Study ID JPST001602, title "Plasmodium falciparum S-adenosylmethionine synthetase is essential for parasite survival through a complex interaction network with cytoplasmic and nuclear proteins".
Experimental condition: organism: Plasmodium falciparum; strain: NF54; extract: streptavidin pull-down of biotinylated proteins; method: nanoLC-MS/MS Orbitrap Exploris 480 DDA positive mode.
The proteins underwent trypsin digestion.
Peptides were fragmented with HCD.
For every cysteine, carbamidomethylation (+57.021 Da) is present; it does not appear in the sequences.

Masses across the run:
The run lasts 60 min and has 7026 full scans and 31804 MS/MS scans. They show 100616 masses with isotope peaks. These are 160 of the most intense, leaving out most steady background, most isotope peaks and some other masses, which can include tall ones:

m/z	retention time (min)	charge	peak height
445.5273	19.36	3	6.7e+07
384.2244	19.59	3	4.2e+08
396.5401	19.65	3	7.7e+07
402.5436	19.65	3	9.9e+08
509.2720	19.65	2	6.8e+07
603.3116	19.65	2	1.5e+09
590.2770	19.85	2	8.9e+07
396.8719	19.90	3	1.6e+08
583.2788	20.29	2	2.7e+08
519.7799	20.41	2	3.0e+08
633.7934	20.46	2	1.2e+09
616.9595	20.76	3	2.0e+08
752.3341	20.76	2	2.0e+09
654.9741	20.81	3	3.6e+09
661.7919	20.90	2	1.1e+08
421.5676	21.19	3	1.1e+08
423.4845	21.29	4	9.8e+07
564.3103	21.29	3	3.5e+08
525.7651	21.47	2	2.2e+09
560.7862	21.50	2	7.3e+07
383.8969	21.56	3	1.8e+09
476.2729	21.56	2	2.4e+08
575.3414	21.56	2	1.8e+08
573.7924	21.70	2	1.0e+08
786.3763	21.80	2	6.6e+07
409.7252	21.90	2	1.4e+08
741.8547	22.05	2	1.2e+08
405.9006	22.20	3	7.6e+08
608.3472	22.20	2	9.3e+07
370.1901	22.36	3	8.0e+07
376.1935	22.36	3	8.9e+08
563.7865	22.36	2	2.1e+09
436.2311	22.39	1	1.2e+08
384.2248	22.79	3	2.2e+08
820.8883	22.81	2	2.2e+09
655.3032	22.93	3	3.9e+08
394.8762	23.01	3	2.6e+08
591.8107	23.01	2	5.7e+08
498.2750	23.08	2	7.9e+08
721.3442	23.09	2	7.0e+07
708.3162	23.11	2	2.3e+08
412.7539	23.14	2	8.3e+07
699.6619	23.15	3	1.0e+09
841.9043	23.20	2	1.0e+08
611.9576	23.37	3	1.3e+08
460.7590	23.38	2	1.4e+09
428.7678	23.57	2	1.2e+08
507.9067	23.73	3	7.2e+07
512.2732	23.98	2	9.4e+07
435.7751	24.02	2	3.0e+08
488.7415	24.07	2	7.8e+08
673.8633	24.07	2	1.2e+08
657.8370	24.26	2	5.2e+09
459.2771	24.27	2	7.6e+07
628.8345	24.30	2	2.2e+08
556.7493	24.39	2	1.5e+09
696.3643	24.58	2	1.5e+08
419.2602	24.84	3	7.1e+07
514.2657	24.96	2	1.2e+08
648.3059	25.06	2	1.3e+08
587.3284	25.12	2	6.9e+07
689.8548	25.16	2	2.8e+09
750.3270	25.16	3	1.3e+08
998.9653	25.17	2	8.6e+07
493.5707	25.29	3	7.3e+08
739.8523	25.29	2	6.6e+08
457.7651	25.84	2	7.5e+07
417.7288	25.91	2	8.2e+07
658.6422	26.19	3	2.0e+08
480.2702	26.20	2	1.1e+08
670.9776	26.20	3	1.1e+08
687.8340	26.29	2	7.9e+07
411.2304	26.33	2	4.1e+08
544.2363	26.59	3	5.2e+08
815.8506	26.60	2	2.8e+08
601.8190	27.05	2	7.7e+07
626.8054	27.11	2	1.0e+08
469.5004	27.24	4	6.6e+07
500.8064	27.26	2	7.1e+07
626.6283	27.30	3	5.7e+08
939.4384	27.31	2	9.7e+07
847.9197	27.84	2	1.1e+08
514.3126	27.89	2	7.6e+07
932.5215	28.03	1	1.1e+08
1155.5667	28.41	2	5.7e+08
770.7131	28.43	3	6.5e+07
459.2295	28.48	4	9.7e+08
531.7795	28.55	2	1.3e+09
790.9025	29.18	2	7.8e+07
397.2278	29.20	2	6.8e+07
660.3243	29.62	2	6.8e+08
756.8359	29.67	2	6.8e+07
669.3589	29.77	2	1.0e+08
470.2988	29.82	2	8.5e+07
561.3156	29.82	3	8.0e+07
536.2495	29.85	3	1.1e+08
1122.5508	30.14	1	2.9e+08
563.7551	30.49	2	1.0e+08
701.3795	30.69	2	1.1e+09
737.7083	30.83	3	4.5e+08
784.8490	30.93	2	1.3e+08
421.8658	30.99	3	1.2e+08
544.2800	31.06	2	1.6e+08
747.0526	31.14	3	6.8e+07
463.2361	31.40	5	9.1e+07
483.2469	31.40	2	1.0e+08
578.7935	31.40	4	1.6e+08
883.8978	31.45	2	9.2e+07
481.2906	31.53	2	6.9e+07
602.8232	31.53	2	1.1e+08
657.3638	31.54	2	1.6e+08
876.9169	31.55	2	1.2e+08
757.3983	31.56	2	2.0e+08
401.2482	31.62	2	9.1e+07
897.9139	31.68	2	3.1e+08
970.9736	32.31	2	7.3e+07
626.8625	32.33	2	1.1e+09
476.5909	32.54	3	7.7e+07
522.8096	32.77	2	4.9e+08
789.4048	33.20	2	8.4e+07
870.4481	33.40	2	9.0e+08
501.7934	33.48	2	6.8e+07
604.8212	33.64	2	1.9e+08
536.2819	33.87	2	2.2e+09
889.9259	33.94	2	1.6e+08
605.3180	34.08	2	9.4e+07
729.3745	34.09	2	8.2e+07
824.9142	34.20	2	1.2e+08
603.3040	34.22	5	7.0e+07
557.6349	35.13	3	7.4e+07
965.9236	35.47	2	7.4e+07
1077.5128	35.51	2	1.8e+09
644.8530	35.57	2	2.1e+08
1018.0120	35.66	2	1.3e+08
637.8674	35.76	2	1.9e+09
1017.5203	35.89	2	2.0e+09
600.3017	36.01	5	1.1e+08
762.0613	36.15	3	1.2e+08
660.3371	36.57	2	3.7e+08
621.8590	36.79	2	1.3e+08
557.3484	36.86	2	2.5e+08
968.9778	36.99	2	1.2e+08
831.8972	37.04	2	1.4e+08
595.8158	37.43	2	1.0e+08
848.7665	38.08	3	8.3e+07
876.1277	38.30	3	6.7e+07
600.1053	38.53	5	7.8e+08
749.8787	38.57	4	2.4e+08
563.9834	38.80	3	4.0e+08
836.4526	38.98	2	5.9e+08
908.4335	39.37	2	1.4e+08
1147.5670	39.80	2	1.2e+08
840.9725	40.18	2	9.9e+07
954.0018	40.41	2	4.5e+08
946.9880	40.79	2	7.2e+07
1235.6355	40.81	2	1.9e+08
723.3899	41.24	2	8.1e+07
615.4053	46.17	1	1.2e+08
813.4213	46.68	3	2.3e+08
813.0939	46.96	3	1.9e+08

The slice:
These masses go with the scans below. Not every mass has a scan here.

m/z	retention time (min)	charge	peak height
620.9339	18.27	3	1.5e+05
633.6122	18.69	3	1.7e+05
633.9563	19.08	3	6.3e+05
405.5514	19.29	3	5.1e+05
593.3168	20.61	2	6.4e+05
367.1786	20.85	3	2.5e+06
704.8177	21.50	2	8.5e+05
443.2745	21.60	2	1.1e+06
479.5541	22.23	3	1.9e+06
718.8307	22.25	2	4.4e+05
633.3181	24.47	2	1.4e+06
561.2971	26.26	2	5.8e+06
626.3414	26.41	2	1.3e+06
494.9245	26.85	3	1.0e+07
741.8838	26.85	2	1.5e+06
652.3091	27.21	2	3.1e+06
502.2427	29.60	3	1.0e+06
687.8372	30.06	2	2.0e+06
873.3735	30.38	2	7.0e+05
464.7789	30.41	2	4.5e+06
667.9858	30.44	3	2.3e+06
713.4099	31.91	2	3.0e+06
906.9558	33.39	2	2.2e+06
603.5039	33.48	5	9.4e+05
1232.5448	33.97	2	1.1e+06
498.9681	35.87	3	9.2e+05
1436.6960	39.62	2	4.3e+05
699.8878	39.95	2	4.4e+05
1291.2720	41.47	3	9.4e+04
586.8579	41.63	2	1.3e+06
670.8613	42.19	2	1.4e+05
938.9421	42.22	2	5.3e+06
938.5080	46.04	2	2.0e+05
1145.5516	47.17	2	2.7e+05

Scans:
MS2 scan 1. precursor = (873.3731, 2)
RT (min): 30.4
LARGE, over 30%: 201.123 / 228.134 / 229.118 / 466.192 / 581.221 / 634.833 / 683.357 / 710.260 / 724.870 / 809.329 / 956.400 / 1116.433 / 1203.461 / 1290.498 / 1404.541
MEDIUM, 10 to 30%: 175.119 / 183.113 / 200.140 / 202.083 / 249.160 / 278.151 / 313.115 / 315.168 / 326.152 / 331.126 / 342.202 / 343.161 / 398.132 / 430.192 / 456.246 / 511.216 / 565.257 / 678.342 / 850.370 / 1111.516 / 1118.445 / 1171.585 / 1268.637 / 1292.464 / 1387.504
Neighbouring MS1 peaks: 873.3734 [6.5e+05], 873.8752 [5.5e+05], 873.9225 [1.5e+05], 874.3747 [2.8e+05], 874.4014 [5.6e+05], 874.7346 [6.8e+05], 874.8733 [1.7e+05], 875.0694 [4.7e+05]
Ranking:
- LDINSSCFVEDCMR, firm
Marked peaks:
m/z 1290.498: y(10)
m/z 1203.461: y(9)
m/z 710.260: y(5)
m/z 1116.433: y(8)
m/z 956.400: y(7)
m/z 1404.541: y(11)
m/z 809.329: y(6)
m/z 466.192: y(3)
m/z 229.118: b(2)
m/z 201.123: a(2)
m/z 581.221: y(4)
m/z 228.134: internal IN
m/z 202.083: internal NS
m/z 175.119: y(1)
m/z 1387.504: y(11)-NH3
m/z 315.168: internal INS
m/z 200.140: internal IN-CO
m/z 342.202: b(3)
m/z 343.161: internal DIN
m/z 430.192: internal DINS
m/z 456.246: b(4)

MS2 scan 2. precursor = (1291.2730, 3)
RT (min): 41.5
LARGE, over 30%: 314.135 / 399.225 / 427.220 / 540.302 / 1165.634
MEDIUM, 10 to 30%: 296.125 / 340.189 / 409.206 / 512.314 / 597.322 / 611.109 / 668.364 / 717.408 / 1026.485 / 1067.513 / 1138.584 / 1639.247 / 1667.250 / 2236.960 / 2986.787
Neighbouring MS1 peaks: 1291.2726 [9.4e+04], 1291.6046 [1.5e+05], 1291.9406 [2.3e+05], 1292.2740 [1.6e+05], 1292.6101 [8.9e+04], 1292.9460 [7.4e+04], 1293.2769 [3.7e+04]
Ranking:
- SPELIGAGDQGIMFGYATDETENYM(+15.99)PLTHHYATLL, tentative
- SPELIGAGDQGIM(+15.99)FGYATDETENYMPLTHHYATLL, speculative
Marked peaks, assuming the first:
m/z 314.135: b(3)
m/z 427.220: b(4)
m/z 1165.634: y(10)
m/z 399.225: a(4)
m/z 540.302: b(5)
m/z 409.206: b(4)-H2O
m/z 1138.584: b(12)
m/z 296.125: b(3)-H2O
m/z 340.189: internal PEL
m/z 597.322: b(6)
m/z 668.364: b(7)

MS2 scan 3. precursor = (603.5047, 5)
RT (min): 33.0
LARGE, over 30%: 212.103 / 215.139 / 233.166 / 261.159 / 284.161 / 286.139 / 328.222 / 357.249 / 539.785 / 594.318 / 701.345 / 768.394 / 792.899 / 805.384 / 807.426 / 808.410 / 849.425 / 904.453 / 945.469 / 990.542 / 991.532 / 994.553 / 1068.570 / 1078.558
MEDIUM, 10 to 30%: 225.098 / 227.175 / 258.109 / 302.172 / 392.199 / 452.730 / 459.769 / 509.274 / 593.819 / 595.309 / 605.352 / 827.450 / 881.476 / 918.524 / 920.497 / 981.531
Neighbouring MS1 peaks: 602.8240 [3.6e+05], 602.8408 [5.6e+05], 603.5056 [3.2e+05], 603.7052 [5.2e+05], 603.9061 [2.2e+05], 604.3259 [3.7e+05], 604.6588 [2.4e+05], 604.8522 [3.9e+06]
Ranking: unassigned

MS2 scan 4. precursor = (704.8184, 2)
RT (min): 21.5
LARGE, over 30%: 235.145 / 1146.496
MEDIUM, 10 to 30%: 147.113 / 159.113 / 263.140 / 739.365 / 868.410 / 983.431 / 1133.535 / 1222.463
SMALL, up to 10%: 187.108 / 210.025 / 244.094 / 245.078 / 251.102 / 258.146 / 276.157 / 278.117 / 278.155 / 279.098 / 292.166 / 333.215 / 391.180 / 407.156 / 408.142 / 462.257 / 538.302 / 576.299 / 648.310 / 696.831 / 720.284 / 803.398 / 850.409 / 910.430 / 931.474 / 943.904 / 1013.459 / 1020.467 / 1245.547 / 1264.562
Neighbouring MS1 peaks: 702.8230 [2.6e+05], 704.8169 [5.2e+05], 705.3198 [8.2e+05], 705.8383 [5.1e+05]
Ranking:
- YVYDEYNESVK, firm
Marked peaks:
m/z 235.145: a(2)
m/z 1146.496: y(9)
m/z 263.140: b(2)
m/z 983.431: y(8)
m/z 147.113: y(1)
m/z 159.113: internal SV-CO
m/z 868.410: y(7)
m/z 739.365: y(6)
m/z 333.215: y(3)
m/z 576.299: y(5)
m/z 279.098: internal YD
m/z 408.142: internal YDE
m/z 245.078: internal DE
m/z 187.108: internal SV
m/z 244.094: internal NE
m/z 462.257: y(4)
m/z 251.102: internal YD-CO
m/z 407.156: internal EYN

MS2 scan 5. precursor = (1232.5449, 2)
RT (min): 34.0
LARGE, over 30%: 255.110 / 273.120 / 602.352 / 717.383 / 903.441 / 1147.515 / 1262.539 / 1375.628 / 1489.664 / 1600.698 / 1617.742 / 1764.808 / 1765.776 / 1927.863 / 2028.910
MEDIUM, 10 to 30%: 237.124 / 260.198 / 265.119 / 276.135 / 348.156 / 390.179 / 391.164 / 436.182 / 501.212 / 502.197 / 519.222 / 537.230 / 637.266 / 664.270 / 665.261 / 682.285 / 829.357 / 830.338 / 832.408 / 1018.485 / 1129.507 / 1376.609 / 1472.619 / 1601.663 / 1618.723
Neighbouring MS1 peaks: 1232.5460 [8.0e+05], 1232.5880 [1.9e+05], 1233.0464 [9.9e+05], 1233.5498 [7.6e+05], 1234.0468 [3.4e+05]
Ranking:
- GNTYTYFQNIDEDADDNDLLK, firm
Marked peaks:
m/z 1262.539: y(11)
m/z 1764.808: y(15)
m/z 1489.664: y(13)
m/z 903.441: y(8)
m/z 1375.628: y(12)
m/z 1600.698: y(14)-NH3
m/z 1147.515: y(10)
m/z 273.120: b(3)
m/z 602.352: y(5)
m/z 717.383: y(6)
m/z 1927.863: y(16)
m/z 1617.742: y(14)
m/z 255.110: b(3)-H2O
m/z 2028.910: y(17)
m/z 1018.485: y(9)
m/z 832.408: y(7)
m/z 682.285: b(6)-H2O
m/z 519.222: b(5)-H2O
m/z 237.124: internal TY-CO
m/z 265.119: internal TY
m/z 390.179: internal FQN
m/z 260.198: y(2)
m/z 537.230: b(5)
m/z 830.338: b(7)-NH3
m/z 1129.507: y(10)-H2O
m/z 829.357: b(7)-H2O
m/z 436.182: b(4)
m/z 276.135: internal FQ

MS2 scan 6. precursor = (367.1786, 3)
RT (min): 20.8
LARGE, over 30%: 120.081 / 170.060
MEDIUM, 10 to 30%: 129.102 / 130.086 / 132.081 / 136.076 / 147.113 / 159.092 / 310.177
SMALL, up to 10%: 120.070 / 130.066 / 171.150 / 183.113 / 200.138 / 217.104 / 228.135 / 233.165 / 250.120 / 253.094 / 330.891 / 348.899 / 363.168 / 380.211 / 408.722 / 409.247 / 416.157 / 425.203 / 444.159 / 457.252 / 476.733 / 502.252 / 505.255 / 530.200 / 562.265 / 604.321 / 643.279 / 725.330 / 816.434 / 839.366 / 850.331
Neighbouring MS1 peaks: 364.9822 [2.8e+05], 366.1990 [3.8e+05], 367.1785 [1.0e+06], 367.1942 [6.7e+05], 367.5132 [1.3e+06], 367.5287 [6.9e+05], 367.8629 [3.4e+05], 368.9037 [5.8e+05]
Ranking:
- FLNYHDYK, firm
Marked peaks:
m/z 120.081: immonium F
m/z 310.177: y(2)
m/z 129.102: y(1)-H2O
m/z 147.113: y(1)
m/z 136.076: immonium Y
m/z 130.086: y(1)-NH3
m/z 233.165: a(2)
m/z 416.157: internal YHD
m/z 253.094: internal HD
m/z 228.135: internal LN
m/z 562.265: y(4)
m/z 725.330: y(5)
m/z 839.366: y(6)
m/z 530.200: internal NYHD
m/z 425.203: y(3)
m/z 476.733: y(7) 2+
m/z 200.138: internal LN-CO
m/z 363.168: y(5) 2+

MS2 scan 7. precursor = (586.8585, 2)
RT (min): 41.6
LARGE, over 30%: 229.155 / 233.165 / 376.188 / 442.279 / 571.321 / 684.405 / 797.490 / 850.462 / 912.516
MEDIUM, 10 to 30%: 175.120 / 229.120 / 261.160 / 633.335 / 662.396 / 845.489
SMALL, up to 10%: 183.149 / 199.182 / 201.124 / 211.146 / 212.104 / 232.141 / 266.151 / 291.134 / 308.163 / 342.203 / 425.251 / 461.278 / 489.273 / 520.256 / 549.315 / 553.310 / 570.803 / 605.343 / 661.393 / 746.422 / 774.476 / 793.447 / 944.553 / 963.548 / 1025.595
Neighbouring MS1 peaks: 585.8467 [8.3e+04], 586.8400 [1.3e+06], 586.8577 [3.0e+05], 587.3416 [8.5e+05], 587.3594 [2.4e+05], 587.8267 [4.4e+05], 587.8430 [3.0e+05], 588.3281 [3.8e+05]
Ranking:
- IDGPHLIVVPL, firm
Marked peaks:
m/z 229.155: y(2)
m/z 845.489: b(8)
m/z 229.120: b(2)
m/z 633.335: b(6)
m/z 746.422: b(7)
m/z 944.553: b(9)
m/z 201.124: a(2)
m/z 308.163: b(6)-H2O 2+
m/z 605.343: a(6)
m/z 520.256: b(5)
m/z 211.146: y(2)-H2O

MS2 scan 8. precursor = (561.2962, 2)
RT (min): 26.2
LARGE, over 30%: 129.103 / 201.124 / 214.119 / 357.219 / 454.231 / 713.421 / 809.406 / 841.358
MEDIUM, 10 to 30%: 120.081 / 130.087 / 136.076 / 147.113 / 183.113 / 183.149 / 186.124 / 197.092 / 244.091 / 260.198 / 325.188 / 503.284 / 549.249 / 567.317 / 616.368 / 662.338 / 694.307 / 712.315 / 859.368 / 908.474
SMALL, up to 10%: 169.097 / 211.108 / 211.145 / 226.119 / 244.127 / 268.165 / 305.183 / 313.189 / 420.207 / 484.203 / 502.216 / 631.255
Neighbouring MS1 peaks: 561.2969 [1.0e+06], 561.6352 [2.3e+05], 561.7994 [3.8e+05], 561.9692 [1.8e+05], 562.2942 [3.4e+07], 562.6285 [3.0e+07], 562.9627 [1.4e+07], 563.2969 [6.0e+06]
Ranking:
- VNVFIEDASK, firm
Marked peaks:
m/z 214.119: b(2)
m/z 129.103: y(1)-H2O
m/z 809.406: y(7)
m/z 120.081: immonium F
m/z 662.338: y(6)
m/z 147.113: y(1)
m/z 908.474: y(8)
m/z 186.124: a(2)
m/z 549.249: y(5)
m/z 130.087: y(1)-NH3
m/z 197.092: b(2)-NH3
m/z 420.207: y(4)
m/z 305.183: y(3)
m/z 313.189: b(3)
Probably co-isolated: EVEDKEEIPINELK (3+, m/z 562.30): y(2) 260.198, y(4) 503.284, y(5) 616.368, y(6) 713.421, b(7) 859.368

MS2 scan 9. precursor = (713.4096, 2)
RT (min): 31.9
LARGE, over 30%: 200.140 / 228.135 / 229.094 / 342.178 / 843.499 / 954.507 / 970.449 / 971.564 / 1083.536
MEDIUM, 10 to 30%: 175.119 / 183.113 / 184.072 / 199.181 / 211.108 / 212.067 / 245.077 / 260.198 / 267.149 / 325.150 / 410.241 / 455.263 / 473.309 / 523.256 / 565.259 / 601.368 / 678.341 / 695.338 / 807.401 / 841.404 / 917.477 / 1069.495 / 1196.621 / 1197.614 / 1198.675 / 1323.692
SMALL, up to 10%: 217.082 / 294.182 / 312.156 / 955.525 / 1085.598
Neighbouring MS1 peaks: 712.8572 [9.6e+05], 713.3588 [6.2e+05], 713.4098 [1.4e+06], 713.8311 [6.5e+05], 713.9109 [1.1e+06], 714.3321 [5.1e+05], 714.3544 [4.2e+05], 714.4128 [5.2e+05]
Ranking:
- INNLQEIQNVIK, firm
Marked peaks:
m/z 342.178: b(3)
m/z 228.135: b(2)
m/z 971.564: y(8)
m/z 843.499: y(7)
m/z 200.140: a(2)
m/z 325.150: b(3)-NH3
m/z 1198.675: y(10)
m/z 601.368: y(5)
m/z 260.198: y(2)
m/z 455.263: b(4)
m/z 473.309: y(4)
m/z 695.338: b(6)-NH3
m/z 211.108: b(2)-NH3
Probably co-isolated: NNLIEYISSTDR (2+, m/z 712.86): y(1) 175.119, b(2) 229.094, y(5) 565.259, y(6) 678.341, y(7) 841.404, y(8) 970.449, y(9) 1083.536, y(10) 1196.621

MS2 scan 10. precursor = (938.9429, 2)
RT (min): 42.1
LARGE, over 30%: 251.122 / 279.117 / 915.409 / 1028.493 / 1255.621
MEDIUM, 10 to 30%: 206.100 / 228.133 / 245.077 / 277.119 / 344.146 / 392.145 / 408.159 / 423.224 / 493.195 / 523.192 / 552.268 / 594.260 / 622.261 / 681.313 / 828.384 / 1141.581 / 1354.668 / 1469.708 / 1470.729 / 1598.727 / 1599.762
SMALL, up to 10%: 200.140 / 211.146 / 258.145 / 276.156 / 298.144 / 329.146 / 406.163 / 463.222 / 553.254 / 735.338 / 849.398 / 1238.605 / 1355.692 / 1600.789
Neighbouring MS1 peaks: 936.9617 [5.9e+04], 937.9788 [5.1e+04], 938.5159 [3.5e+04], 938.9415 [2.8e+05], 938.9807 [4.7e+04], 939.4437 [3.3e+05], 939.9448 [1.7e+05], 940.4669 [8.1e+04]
Ranking:
- MFEDVNILSFEEFEK, firm
Marked peaks:
m/z 251.122: a(2)
m/z 1028.493: y(8)
m/z 915.409: y(7)
m/z 279.117: b(2)
m/z 1255.621: y(10)
m/z 392.145: internal FED
m/z 523.192: b(4)
m/z 423.224: y(3)
m/z 552.268: y(4)
m/z 1141.581: y(9)
m/z 277.119: internal FE
m/z 828.384: y(6)
m/z 681.313: y(5)
m/z 1469.708: y(12)
m/z 622.261: b(5)
m/z 493.195: internal SFEE
m/z 228.133: internal NI
m/z 408.159: b(3)
m/z 594.260: a(5)
m/z 344.146: internal EDV
m/z 245.077: internal ED
m/z 406.163: internal FEE
m/z 200.140: internal NI-CO
m/z 276.156: y(2)
m/z 329.146: internal DVN
m/z 258.145: y(2)-H2O
m/z 1238.605: y(10)-NH3

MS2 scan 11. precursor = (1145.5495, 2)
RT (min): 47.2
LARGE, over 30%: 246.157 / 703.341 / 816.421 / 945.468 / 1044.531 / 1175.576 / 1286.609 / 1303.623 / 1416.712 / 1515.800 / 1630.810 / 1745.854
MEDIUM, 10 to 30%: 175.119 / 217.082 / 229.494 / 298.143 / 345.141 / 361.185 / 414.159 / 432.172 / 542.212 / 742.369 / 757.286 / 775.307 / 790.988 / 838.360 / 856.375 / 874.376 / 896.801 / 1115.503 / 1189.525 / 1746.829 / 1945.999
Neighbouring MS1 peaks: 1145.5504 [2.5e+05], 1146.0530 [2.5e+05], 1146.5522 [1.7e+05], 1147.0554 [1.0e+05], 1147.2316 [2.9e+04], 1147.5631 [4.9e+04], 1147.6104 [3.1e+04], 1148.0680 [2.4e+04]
Ranking:
- TDQSLDDVLQMVELNLDDAR, firm
Marked peaks:
m/z 1416.712: y(12)
m/z 945.468: y(8)
m/z 1303.623: y(11)
m/z 1175.576: y(10)
m/z 246.157: y(2)
m/z 1044.531: y(9)
m/z 1745.854: y(15)
m/z 703.341: y(6)
m/z 816.421: y(7)
m/z 1630.810: y(14)
m/z 1286.609: y(11)-NH3
m/z 1515.800: y(13)
m/z 432.172: b(4)
m/z 345.141: b(3)
m/z 361.185: y(3)
m/z 217.082: b(2)
m/z 414.159: b(4)-H2O
m/z 175.119: y(1)
m/z 856.375: b(8)-H2O
m/z 775.307: b(7)
m/z 757.286: b(7)-H2O
m/z 874.376: b(8)
m/z 1115.503: b(10)

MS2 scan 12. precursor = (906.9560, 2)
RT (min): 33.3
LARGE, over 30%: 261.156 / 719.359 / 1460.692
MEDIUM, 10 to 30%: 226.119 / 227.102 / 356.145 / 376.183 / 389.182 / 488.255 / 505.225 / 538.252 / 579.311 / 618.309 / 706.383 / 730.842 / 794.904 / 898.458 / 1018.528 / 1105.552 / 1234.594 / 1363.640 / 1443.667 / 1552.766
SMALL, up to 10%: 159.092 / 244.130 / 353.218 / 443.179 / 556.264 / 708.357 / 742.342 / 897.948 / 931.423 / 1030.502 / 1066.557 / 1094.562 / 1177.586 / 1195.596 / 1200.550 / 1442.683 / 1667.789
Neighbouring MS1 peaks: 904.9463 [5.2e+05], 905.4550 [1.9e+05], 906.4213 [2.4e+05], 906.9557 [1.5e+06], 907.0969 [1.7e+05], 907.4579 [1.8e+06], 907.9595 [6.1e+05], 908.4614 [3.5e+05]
Ranking:
- (-17.03)-QIKPEESIWTLEDNK, firm
Marked peaks:
m/z 1460.692: y(12)
m/z 261.156: y(2)
m/z 719.359: y(6)
m/z 1234.594: y(10)
m/z 376.183: y(3)
m/z 356.145: internal PEE
m/z 505.225: y(4)
m/z 618.309: y(5)
m/z 1105.552: y(9)
m/z 1552.766: b(13)
m/z 794.904: y(13) 2+
m/z 227.102: internal PE
m/z 1363.640: y(11)
m/z 1018.528: y(8)
m/z 579.311: b(5)
m/z 730.842: y(12) 2+
m/z 1443.667: y(12)-NH3
m/z 443.179: internal PEES
m/z 1094.562: b(9)
m/z 1442.683: y(12)-H2O
m/z 1195.596: b(10)
m/z 708.357: b(6)
m/z 1177.586: b(10)-H2O
m/z 742.342: internal PEESIW
m/z 244.130: y(2)-NH3
m/z 1066.557: a(9)
m/z 556.264: internal PEESI
m/z 897.948: prec-H2O 2+
m/z 353.218: b(3)
m/z 159.092: immonium W

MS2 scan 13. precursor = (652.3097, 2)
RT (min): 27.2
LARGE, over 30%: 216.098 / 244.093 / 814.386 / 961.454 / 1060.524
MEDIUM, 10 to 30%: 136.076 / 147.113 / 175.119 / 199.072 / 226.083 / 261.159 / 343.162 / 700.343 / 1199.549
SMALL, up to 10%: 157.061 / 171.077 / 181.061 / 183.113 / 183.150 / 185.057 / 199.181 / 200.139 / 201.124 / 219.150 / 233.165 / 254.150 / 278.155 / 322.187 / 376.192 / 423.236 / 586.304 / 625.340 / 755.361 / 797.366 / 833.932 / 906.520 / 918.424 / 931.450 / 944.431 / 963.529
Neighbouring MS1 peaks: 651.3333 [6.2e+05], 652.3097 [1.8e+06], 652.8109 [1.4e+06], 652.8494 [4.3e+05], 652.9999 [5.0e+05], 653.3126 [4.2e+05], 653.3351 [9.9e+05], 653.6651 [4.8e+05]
Ranking:
- NEVFNNYTFR, firm
Marked peaks:
m/z 961.454: y(7)
m/z 244.093: b(2)
m/z 216.098: a(2)
m/z 1060.524: y(8)
m/z 814.386: y(6)
m/z 343.162: b(3)
m/z 136.076: immonium Y
m/z 226.083: b(2)-H2O
m/z 700.343: y(5)
m/z 175.119: y(1)
m/z 586.304: y(4)
m/z 423.236: y(3)
m/z 944.431: y(7)-NH3
m/z 322.187: y(2)
m/z 797.366: y(6)-NH3

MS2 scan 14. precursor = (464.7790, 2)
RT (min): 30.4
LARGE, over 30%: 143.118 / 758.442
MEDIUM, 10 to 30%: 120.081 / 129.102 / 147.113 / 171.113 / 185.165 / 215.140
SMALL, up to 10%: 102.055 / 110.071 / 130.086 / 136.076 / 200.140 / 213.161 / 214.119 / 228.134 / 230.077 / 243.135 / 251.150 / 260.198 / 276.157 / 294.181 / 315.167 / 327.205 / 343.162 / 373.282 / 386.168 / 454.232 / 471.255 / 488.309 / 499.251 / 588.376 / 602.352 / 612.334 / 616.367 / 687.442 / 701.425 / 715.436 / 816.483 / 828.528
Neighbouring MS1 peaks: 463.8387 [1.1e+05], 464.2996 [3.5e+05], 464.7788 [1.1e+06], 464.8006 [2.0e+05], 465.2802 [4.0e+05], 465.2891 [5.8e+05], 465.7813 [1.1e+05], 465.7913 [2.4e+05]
Ranking:
- GIGVNDLLK, firm
Marked peaks:
m/z 143.118: a(2)
m/z 758.442: y(7)
m/z 129.102: y(1)-H2O
m/z 147.113: y(1)
m/z 171.113: b(2)
m/z 602.352: y(5)
m/z 260.198: y(2)
m/z 386.168: internal GVND
m/z 343.162: internal NDL
m/z 228.134: b(3)
m/z 130.086: y(1)-NH3
m/z 373.282: y(3)
m/z 327.205: b(4)
m/z 701.425: y(6)
m/z 230.077: internal ND
m/z 214.119: internal VN
m/z 200.140: a(3)
m/z 488.309: y(4)

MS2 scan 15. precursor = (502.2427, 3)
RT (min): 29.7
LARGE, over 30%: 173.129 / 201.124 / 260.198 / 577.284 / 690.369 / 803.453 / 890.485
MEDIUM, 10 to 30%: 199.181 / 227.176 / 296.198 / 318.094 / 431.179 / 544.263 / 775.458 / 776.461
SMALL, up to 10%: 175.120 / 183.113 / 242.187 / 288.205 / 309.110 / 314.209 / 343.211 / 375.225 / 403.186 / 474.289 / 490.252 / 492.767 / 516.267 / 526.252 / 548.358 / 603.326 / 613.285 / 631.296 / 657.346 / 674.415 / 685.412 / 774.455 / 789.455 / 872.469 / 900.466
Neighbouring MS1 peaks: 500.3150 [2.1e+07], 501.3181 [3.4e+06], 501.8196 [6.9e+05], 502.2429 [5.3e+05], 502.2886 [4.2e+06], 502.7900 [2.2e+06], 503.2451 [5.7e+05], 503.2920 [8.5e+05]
Ranking: unidentified

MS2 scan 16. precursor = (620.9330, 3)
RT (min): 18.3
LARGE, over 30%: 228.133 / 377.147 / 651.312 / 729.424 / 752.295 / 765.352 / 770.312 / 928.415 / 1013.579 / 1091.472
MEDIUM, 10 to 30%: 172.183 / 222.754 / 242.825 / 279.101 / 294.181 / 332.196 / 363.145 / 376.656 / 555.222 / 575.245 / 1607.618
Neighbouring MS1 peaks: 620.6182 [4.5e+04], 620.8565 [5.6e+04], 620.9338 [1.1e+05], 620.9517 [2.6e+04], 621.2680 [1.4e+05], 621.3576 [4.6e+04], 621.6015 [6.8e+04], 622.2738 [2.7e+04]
Ranking:
- TDHSNNTYYNENNFK, good
Marked peaks:
m/z 765.352: y(6)
m/z 928.415: y(7)
m/z 770.312: b(7)
m/z 752.295: b(7)-H2O
m/z 377.147: b(7)-NH3 2+
m/z 1091.472: y(8)
m/z 651.312: y(5)
m/z 376.656: b(7)-H2O 2+
m/z 294.181: y(2)
m/z 555.222: b(5)

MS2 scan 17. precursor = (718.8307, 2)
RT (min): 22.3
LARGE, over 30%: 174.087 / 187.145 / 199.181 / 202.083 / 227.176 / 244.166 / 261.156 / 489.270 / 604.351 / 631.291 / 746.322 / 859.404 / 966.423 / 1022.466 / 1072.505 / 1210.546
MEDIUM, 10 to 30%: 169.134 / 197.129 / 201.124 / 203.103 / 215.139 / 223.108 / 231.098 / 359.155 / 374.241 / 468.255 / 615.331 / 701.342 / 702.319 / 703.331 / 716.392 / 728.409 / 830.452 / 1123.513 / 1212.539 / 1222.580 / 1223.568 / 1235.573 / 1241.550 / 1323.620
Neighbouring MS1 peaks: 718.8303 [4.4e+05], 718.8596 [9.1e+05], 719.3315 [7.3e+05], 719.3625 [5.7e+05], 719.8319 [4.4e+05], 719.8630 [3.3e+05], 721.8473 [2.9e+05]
Ranking:
- NSYDNDLFSHPK, firm
Marked peaks:
m/z 244.166: y(2)
m/z 1072.505: y(9)
m/z 202.083: b(2)
m/z 174.087: a(2)
m/z 615.331: y(5)
m/z 468.255: y(4)
m/z 728.409: y(6)
m/z 1235.573: y(10)

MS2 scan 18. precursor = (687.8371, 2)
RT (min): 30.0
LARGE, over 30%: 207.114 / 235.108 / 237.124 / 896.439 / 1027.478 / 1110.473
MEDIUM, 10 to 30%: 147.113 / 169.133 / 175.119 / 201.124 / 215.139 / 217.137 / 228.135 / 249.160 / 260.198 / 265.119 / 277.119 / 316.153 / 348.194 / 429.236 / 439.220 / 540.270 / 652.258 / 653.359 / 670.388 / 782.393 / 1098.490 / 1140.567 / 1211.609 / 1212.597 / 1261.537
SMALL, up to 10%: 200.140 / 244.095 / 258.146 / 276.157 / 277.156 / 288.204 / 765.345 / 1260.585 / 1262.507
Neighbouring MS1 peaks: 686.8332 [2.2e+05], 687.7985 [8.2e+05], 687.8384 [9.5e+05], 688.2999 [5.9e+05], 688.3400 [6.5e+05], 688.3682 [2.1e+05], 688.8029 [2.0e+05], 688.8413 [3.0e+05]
Ranking:
- YALMNELTYEK, firm
Marked peaks:
m/z 237.124: internal TY-CO
m/z 235.108: b(2)
m/z 207.114: a(2)
m/z 1027.478: y(8)
m/z 896.439: y(7)
m/z 1140.567: y(9)
m/z 540.270: y(4)
m/z 147.113: y(1)
m/z 439.220: y(3)
m/z 348.194: b(3)
m/z 653.359: y(5)
m/z 1211.609: y(10)
m/z 782.393: y(6)
m/z 215.139: internal LT
m/z 265.119: internal TY
m/z 244.095: internal NE
m/z 258.146: y(2)-H2O
m/z 276.157: y(2)

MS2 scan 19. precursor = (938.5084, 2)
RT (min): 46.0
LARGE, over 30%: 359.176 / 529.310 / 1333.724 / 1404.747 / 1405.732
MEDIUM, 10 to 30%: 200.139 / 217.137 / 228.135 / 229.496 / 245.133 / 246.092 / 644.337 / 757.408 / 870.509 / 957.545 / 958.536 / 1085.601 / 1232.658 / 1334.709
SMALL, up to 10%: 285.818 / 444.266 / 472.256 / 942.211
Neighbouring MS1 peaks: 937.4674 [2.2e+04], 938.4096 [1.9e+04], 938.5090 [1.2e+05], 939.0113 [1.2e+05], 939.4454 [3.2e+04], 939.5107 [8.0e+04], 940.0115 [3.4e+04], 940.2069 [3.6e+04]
Ranking:
- LMNIATFQSLIDPLSGR, firm
Marked peaks:
m/z 529.310: y(5)
m/z 359.176: b(3)
m/z 1333.724: y(12)
m/z 1404.747: y(13)
m/z 1085.601: y(10)
m/z 957.545: y(9)
m/z 217.137: a(2)
m/z 245.133: b(2)
m/z 1232.658: b(11)
m/z 644.337: b(6)
m/z 870.509: y(8)
m/z 200.139: internal NI-CO
m/z 757.408: y(7)
m/z 228.135: internal NI
m/z 246.092: internal MN
m/z 444.266: a(4)
m/z 472.256: b(4)

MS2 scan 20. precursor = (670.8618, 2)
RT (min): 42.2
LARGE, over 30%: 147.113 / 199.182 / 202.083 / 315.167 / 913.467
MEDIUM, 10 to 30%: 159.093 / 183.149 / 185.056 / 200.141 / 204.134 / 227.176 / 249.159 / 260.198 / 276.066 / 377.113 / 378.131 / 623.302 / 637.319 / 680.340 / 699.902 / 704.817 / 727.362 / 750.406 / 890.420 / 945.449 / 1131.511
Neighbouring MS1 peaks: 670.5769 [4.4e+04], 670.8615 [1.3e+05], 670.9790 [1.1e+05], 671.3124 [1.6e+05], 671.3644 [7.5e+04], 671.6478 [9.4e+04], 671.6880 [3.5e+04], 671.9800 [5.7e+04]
Ranking:
- SNLLYIFDDIK, firm
Marked peaks:
m/z 202.083: b(2)
m/z 199.182: internal LL-CO
m/z 315.167: b(3)
m/z 913.467: y(7)
m/z 147.113: y(1)
m/z 637.319: y(5)
m/z 378.131: internal FDD
m/z 750.406: y(6)
m/z 227.176: internal LL
m/z 185.056: b(2)-NH3
m/z 260.198: y(2)

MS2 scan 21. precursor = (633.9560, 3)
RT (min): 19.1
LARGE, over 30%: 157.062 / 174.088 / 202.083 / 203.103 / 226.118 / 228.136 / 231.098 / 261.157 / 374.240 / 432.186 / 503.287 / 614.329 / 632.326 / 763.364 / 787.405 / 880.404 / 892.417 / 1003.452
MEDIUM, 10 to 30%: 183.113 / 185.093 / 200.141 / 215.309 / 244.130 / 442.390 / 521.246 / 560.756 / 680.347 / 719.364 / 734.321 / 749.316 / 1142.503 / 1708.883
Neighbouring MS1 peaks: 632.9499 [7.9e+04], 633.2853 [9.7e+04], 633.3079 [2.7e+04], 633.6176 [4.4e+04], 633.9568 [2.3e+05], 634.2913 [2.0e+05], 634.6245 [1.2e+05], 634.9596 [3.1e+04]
Ranking:
- NSLAHNNEQEMEELNK, firm
Marked peaks:
m/z 261.157: y(2)
m/z 763.364: y(6)
m/z 892.417: y(7)
m/z 632.326: y(5)
m/z 202.083: b(2)
m/z 174.088: a(2)
m/z 374.240: y(3)
m/z 880.404: b(8)
m/z 1003.452: y(8)-NH3
m/z 503.287: y(4)
m/z 228.136: internal LN
m/z 432.186: b(8)-NH3 2+
m/z 244.130: y(2)-NH3
m/z 749.316: y(12)-NH3 2+
m/z 734.321: b(7)-NH3
m/z 200.141: internal LN-CO

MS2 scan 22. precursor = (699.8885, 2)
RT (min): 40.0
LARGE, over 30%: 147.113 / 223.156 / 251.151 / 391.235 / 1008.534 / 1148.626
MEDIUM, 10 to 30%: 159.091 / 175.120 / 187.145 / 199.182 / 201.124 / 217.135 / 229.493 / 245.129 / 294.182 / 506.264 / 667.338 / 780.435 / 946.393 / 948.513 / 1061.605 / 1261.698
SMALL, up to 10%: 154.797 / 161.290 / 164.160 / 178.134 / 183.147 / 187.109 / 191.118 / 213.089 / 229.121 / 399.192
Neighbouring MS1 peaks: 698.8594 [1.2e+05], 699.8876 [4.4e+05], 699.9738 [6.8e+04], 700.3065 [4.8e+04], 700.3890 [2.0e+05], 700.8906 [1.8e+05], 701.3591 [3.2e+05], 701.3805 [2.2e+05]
Ranking:
- HLSLSELIDPFK, firm
Marked peaks:
m/z 391.235: y(3)
m/z 251.151: b(2)
m/z 223.156: a(2)
m/z 1148.626: y(10)
m/z 147.113: y(1)
m/z 1008.534: b(9)
m/z 217.135: internal PF-CO
m/z 1261.698: y(11)
m/z 245.129: internal PF
m/z 780.435: b(7)
m/z 294.182: y(2)
m/z 201.124: internal LS
m/z 506.264: y(4)
m/z 667.338: b(6)
m/z 948.513: y(8)
m/z 1061.605: y(9)
m/z 229.121: internal ID
m/z 213.089: internal DP

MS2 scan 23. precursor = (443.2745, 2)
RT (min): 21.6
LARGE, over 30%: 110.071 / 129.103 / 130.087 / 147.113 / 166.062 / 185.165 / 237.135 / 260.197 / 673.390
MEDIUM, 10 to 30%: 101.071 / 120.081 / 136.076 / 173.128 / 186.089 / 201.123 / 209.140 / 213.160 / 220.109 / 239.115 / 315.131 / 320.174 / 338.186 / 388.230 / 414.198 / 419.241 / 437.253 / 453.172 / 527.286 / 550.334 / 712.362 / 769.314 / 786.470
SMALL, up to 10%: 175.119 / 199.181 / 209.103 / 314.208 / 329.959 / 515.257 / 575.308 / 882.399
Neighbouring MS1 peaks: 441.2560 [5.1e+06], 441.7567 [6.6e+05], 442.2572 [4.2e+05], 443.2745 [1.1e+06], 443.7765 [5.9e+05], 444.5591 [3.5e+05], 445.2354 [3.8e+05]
Ranking:
- VIGQEVIK, firm
Marked peaks:
m/z 185.165: a(2)
m/z 673.390: y(6)
m/z 129.103: y(1)-H2O
m/z 147.113: y(1)
m/z 260.197: y(2)
m/z 130.087: y(1)-NH3
m/z 315.131: internal GQE
m/z 414.198: internal GQEV
m/z 786.470: y(7)
m/z 213.160: b(2)
m/z 527.286: b(5)
m/z 101.071: immonium Q

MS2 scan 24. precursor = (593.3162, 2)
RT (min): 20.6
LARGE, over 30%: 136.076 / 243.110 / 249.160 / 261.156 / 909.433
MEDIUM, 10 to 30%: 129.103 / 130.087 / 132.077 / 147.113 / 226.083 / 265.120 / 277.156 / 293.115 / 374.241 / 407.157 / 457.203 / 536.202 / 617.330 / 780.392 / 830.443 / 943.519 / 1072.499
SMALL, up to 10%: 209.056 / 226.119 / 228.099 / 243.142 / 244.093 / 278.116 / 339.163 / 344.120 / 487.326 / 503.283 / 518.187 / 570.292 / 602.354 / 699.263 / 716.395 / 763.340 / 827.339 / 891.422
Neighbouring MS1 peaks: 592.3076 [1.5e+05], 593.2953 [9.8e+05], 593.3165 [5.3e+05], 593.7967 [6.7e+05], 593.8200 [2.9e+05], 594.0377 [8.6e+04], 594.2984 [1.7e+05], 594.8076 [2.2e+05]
Ranking:
- NQINNDLINK, firm
Marked peaks:
m/z 261.156: y(2)
m/z 243.110: b(2)
m/z 129.103: y(1)-H2O
m/z 943.519: y(8)
m/z 226.083: b(2)-NH3
m/z 830.443: y(7)
m/z 374.241: y(3)
m/z 147.113: y(1)
m/z 130.087: y(1)-NH3
m/z 457.203: internal INND
m/z 716.395: y(6)
m/z 487.326: y(4)
m/z 339.163: b(3)-NH3
m/z 344.120: internal NND
m/z 602.354: y(5)
Probably co-isolated: IYEYNEINK (2+, m/z 593.30): b(2) 277.156, y(4) 503.283, y(5) 617.330, y(6) 780.392, y(7) 909.433, y(8) 1072.499

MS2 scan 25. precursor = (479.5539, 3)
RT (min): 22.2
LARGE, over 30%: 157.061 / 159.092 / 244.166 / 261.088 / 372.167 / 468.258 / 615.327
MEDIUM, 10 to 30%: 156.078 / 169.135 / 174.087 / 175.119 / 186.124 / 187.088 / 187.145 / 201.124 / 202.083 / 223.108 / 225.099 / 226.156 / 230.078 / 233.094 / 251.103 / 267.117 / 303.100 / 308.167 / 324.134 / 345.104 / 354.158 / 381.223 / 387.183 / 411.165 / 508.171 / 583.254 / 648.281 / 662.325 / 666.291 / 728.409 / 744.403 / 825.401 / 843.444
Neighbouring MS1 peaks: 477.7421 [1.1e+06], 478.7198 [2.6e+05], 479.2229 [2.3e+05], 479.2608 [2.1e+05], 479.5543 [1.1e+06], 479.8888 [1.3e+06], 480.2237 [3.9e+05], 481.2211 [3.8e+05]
The same neutral mass as scan 17, at another charge and at about the same time. The peaks in common include scan 17's b(2), y(2), y(4), y(5) and y(6).
Ranking:
- NSYDNDLFSHPK, firm
Marked peaks:
m/z 615.327: y(5)
m/z 244.166: y(2)
m/z 468.258: y(4)
m/z 372.167: internal FSH
m/z 202.083: b(2)
m/z 728.409: y(6)
m/z 174.087: a(2)
m/z 354.158: internal FSH-H2O
m/z 381.223: y(3)
m/z 345.104: internal DND
m/z 226.156: y(2)-H2O
m/z 508.171: internal YDND
m/z 308.167: y(5) 2+
m/z 843.444: y(7)

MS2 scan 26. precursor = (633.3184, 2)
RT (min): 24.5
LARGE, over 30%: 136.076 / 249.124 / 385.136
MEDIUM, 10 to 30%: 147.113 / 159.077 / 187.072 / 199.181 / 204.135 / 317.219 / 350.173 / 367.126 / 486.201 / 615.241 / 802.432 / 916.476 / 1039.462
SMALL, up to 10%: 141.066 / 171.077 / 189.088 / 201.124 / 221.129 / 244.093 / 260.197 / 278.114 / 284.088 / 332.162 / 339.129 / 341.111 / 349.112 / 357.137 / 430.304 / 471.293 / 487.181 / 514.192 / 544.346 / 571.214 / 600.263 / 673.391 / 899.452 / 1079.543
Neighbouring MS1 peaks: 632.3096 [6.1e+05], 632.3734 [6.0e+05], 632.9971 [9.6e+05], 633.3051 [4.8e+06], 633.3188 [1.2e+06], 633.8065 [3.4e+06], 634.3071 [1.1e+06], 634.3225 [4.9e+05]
Ranking:
- LIDNYEEEIK, good
Marked peaks:
m/z 136.076: immonium Y
m/z 199.181: a(2)
m/z 1039.462: y(8)
m/z 147.113: y(1)
m/z 260.197: y(2)

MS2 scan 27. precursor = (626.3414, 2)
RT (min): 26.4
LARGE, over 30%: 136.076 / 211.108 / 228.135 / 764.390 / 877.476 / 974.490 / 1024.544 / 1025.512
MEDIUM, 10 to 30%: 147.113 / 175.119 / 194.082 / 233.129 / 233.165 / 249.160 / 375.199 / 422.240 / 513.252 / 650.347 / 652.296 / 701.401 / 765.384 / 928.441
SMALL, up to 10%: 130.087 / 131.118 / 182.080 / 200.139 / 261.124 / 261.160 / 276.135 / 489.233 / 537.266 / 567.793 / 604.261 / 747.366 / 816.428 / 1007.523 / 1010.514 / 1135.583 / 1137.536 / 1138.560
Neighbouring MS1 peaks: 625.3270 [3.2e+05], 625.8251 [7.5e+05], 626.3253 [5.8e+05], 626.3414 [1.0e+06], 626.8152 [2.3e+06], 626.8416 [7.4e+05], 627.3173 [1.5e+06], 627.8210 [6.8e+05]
Ranking:
- VQFLNSTSSIR, firm
Marked peaks:
m/z 1024.544: y(9)
m/z 228.135: b(2)
m/z 764.390: y(7)
m/z 877.476: y(8)
m/z 211.108: b(2)-NH3
m/z 650.347: y(6)
m/z 375.199: b(3)
m/z 175.119: y(1)
m/z 233.165: internal FL-CO
m/z 1007.523: y(9)-NH3
m/z 200.139: a(2)
m/z 1135.583: y(10)-NH3
m/z 747.366: y(7)-NH3
m/z 276.135: internal QF
m/z 261.160: internal FL
Probably co-isolated: VQPYLDDFQK (2+, m/z 626.82): y(1) 147.113, y(3) 422.240, y(4) 537.266, y(5) 652.296, y(7) 928.441

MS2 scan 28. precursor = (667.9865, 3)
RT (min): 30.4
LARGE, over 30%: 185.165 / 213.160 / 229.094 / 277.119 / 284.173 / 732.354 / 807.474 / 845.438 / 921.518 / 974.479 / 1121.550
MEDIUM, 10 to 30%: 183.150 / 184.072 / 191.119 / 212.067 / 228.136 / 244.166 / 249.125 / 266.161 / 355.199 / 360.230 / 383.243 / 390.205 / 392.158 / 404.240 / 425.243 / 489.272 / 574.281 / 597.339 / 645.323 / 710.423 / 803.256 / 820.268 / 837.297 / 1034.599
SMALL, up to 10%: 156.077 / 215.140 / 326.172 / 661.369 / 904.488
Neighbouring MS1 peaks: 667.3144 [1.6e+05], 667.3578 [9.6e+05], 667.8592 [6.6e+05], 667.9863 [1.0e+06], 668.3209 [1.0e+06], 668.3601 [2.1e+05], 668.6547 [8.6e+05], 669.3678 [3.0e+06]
Ranking:
- NNYDENSMLNPIDVVHK, firm
Marked peaks:
m/z 807.474: y(7)
m/z 921.518: y(8)
m/z 284.173: y(2)
m/z 229.094: b(2)
m/z 597.339: y(5)
m/z 404.240: y(7) 2+
m/z 212.067: b(2)-NH3
m/z 266.161: y(2)-H2O
m/z 1034.599: y(9)
m/z 837.297: b(7)
m/z 383.243: y(3)
m/z 425.243: internal PIDV
m/z 710.423: y(6)
m/z 392.158: b(3)
m/z 661.369: internal PIDVVH
m/z 326.172: internal PID
m/z 904.488: y(8)-NH3
Probably co-isolated: LVFELSASDQPK (2+, m/z 667.36): b(2) 213.160, y(2) 244.166, b(3) 360.230, b(4) 489.272, y(5) 574.281, y(6) 645.323, y(7) 732.354, y(8) 845.438, y(9) 974.479, y(10) 1121.550

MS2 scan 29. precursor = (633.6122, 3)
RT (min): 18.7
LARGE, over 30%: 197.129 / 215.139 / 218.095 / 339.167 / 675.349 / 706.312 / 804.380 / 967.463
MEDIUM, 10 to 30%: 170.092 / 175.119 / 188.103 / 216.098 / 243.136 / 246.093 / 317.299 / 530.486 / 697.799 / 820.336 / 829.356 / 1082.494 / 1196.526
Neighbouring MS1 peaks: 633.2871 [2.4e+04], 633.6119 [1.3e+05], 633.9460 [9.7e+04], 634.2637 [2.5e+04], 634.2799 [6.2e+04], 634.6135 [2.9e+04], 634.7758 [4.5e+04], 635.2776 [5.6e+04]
Ranking:
- EINMNTNDYEENEKR, firm
Marked peaks:
m/z 215.139: a(2)
m/z 339.167: b(3)-H2O
m/z 804.380: y(6)
m/z 967.463: y(7)
m/z 706.312: y(11) 2+
m/z 675.349: y(5)
m/z 175.119: y(1)
m/z 820.336: y(13)-NH3 2+
m/z 697.799: y(11)-NH3 2+
m/z 1196.526: y(9)
m/z 246.093: internal NM
m/z 243.136: b(2)
m/z 1082.494: y(8)
m/z 216.098: internal NT
m/z 188.103: internal NT-CO

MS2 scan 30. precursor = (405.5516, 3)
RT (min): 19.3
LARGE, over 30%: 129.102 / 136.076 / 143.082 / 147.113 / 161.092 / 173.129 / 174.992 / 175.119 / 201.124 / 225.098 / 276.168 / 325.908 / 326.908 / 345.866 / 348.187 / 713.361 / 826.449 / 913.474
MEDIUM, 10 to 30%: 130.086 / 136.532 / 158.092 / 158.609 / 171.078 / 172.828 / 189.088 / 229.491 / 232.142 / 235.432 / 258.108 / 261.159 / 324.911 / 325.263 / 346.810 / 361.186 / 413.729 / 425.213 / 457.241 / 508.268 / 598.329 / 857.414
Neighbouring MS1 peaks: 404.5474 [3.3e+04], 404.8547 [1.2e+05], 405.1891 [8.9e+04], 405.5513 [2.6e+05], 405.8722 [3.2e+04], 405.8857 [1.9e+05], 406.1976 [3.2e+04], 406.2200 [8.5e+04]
Ranking:
- ISTSIDHISGGK, firm
Marked peaks:
m/z 173.129: a(2)
m/z 129.102: y(1)-H2O
m/z 713.361: y(7)
m/z 348.187: y(4)
m/z 913.474: y(9)
m/z 201.124: b(2)
m/z 147.113: y(1)
m/z 826.449: y(8)
m/z 598.329: y(6)
m/z 457.241: y(9) 2+
m/z 413.729: y(8) 2+
m/z 130.086: y(1)-NH3
m/z 261.159: y(3)

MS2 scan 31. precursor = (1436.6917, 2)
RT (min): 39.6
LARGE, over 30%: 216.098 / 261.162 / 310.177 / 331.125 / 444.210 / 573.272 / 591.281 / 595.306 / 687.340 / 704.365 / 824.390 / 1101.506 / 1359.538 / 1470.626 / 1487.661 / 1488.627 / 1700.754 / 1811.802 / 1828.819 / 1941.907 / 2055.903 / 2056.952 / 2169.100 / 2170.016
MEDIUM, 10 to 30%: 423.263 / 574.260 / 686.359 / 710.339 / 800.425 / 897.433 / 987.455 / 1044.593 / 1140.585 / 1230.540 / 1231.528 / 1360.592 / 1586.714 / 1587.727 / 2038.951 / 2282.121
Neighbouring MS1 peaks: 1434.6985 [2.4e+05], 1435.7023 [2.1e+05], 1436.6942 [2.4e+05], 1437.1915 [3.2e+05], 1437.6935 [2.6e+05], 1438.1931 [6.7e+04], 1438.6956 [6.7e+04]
Ranking:
- NTDIFIINLQNVQEENYNDGDIYK, firm
Marked peaks:
m/z 591.281: b(5)
m/z 216.098: b(2)
m/z 444.210: b(4)
m/z 331.125: b(3)
m/z 704.365: b(6)
m/z 2055.903: y(17)
m/z 1700.754: y(14)
m/z 595.306: y(5)
m/z 1487.661: y(12)
m/z 1470.626: y(12)-NH3
m/z 1811.802: y(15)-NH3
m/z 824.390: y(7)
m/z 1101.506: y(9)
m/z 1828.819: y(15)
m/z 687.340: b(6)-NH3
m/z 1941.907: y(16)
m/z 261.162: internal IF
m/z 310.177: y(2)
m/z 573.272: b(5)-H2O
m/z 987.455: y(8)
m/z 1587.727: y(13) iso1
m/z 574.260: b(5)-NH3
m/z 686.359: b(6)-H2O
m/z 710.339: y(6)
m/z 1230.540: y(10)
m/z 800.425: b(7)-NH3
m/z 2282.121: y(19)
m/z 1586.714: y(13)
m/z 423.263: y(3)
m/z 1044.593: b(9)
m/z 2038.951: y(17)-NH3

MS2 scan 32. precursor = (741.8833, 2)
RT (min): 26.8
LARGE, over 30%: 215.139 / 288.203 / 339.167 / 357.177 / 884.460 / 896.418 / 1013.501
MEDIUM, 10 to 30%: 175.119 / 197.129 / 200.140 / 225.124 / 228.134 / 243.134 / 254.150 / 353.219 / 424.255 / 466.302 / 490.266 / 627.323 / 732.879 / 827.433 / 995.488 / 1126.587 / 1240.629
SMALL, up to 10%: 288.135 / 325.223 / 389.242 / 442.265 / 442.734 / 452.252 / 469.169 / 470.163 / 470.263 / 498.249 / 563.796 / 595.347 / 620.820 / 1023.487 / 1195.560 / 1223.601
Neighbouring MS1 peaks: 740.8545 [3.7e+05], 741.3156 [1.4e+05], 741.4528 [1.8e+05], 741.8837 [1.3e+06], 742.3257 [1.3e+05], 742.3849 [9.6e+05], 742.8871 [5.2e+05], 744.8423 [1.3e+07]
Ranking:
- ELNIEGSIHSDLR, firm
Marked peaks:
m/z 1013.501: y(9)
m/z 884.460: y(8)
m/z 288.203: y(2)
m/z 357.177: b(3)
m/z 339.167: b(3)-H2O
m/z 215.139: a(2)
m/z 627.323: y(5)
m/z 1126.587: y(10)
m/z 1240.629: y(11)
m/z 200.140: internal LN-CO
m/z 243.134: b(2)
m/z 995.488: y(9)-H2O
m/z 228.134: internal LN
m/z 175.119: y(1)
m/z 490.266: y(4)
m/z 225.124: b(2)-H2O
m/z 827.433: y(7)
m/z 732.879: prec-H2O 2+
m/z 620.820: y(11) 2+
m/z 470.263: b(4)
m/z 442.265: a(4)
m/z 1195.560: b(11)
m/z 498.249: y(9)-H2O 2+
m/z 452.252: b(4)-H2O
m/z 563.796: y(10) 2+
m/z 442.734: y(8) 2+
m/z 1223.601: y(11)-NH3

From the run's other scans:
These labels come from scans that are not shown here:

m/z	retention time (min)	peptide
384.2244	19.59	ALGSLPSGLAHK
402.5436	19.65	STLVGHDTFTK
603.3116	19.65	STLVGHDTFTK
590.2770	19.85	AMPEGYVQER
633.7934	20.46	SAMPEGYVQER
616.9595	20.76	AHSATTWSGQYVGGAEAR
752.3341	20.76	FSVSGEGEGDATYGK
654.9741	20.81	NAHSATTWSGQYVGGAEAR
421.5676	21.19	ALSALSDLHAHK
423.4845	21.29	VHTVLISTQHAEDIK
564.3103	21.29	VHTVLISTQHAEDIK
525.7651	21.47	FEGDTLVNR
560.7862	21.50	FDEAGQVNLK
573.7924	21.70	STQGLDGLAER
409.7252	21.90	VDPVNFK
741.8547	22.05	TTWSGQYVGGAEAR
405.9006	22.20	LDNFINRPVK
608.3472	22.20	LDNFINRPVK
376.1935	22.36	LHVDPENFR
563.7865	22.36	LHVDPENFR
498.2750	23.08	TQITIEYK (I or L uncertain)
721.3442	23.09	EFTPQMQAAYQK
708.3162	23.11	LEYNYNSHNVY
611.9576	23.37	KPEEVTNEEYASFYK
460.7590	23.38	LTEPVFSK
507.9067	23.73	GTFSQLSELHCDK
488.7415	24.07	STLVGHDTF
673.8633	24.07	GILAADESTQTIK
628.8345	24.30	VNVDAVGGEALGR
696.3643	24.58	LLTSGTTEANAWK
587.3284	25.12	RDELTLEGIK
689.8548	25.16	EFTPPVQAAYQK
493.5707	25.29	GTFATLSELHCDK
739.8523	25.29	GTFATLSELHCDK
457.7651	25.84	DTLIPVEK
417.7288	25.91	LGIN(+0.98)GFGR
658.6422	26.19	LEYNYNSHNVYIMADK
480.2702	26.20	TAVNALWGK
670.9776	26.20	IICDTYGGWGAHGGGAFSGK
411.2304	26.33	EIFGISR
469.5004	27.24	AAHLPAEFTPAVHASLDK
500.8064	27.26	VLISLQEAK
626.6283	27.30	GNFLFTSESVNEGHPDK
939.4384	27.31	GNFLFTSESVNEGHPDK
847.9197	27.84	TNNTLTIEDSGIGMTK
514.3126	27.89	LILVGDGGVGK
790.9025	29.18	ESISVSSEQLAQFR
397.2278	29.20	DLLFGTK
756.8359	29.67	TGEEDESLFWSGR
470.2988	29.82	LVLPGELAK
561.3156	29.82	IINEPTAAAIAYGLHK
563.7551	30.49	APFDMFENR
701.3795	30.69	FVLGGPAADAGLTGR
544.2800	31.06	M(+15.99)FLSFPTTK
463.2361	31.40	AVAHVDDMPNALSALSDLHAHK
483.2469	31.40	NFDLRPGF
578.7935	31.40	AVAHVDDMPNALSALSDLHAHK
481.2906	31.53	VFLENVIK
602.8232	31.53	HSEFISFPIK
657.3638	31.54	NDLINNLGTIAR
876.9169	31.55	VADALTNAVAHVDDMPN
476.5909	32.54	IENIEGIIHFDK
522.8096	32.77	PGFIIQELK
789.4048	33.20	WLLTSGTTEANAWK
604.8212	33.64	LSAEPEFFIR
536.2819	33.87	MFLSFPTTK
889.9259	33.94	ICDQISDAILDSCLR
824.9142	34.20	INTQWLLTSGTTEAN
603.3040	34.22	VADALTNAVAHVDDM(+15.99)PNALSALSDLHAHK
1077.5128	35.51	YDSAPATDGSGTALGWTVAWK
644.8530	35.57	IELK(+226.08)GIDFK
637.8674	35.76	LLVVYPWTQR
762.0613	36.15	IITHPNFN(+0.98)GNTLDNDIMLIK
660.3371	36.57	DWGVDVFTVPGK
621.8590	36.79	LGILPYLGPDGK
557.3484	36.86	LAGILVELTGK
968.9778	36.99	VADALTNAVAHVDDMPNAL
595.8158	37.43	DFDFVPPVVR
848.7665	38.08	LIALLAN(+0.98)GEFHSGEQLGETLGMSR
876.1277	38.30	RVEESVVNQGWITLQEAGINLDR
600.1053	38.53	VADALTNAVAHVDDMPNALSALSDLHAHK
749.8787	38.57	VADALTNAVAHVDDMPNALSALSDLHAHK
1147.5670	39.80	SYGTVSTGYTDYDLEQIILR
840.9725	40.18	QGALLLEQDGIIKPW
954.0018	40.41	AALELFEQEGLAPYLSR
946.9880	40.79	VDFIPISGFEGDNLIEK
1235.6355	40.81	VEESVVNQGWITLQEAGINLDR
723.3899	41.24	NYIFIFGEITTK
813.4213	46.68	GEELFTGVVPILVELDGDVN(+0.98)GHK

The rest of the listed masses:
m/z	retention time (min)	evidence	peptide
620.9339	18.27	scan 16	TDHSNNTYYNENNFK
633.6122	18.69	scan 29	EINMNTNDYEENEKR
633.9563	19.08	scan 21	NSLAHNNEQEMEELNK
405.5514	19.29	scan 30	ISTSIDHISGGK
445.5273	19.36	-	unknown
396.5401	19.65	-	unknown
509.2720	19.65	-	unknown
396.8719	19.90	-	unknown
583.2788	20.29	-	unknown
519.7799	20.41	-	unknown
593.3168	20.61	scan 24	NQINNDLINK
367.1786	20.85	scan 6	FLNYHDYK
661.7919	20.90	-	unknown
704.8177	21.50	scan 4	YVYDEYNESVK
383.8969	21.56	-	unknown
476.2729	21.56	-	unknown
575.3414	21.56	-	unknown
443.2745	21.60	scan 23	VIGQEVIK
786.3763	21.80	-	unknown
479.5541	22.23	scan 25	NSYDNDLFSHPK
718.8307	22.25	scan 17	NSYDNDLFSHPK
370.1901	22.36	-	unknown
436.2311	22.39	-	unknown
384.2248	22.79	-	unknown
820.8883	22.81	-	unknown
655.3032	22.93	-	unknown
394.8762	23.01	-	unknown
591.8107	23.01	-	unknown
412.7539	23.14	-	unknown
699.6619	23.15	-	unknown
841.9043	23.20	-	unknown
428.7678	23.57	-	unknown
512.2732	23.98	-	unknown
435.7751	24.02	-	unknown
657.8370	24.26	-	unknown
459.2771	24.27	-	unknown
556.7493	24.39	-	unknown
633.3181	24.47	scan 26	LIDNYEEEIK
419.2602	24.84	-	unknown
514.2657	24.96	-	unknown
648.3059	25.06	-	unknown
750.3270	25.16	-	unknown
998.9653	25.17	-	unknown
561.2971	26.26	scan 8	VNVFIEDASK
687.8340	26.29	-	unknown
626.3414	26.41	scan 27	VQFLNSTSSIR
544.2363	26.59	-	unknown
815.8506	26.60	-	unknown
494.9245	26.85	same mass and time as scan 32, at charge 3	ELNIEGSIHSDLR
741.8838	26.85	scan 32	ELNIEGSIHSDLR
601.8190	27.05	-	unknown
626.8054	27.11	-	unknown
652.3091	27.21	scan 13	NEVFNNYTFR
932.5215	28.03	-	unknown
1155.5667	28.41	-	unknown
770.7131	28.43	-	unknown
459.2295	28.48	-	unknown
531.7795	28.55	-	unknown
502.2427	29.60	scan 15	unknown
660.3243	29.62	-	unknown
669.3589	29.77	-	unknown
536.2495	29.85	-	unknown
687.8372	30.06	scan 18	YALMNELTYEK
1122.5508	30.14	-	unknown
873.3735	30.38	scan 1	LDINSSCFVEDCMR
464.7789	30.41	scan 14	GIGVNDLLK
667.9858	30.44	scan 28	NNYDENSMLNPIDVVHK
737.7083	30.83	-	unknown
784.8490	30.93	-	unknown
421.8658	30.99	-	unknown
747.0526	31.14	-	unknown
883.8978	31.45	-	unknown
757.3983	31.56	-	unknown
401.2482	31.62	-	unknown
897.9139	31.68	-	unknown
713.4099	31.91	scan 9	INNLQEIQNVIK
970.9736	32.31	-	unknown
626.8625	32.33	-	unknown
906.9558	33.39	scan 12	(-17.03)-QIKPEESIWTLEDNK
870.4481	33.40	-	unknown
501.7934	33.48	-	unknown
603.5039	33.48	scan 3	unknown
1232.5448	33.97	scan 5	GNTYTYFQNIDEDADDNDLLK
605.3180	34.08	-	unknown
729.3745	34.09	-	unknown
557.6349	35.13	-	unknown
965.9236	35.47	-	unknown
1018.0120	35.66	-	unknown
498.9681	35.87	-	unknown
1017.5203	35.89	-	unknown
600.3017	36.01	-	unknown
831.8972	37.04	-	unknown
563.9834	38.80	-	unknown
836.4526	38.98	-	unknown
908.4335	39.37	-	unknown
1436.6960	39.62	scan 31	NTDIFIINLQNVQEENYNDGDIYK
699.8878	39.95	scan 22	HLSLSELIDPFK
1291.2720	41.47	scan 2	SPELIGAGDQGIMFGYATDETENYM(+15.99)PLTHHYATLL (only a guess)
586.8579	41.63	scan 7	IDGPHLIVVPL
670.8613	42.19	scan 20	SNLLYIFDDIK
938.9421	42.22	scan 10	MFEDVNILSFEEFEK
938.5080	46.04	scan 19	LMNIATFQSLIDPLSGR
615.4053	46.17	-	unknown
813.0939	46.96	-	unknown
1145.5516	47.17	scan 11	TDQSLDDVLQMVELNLDDAR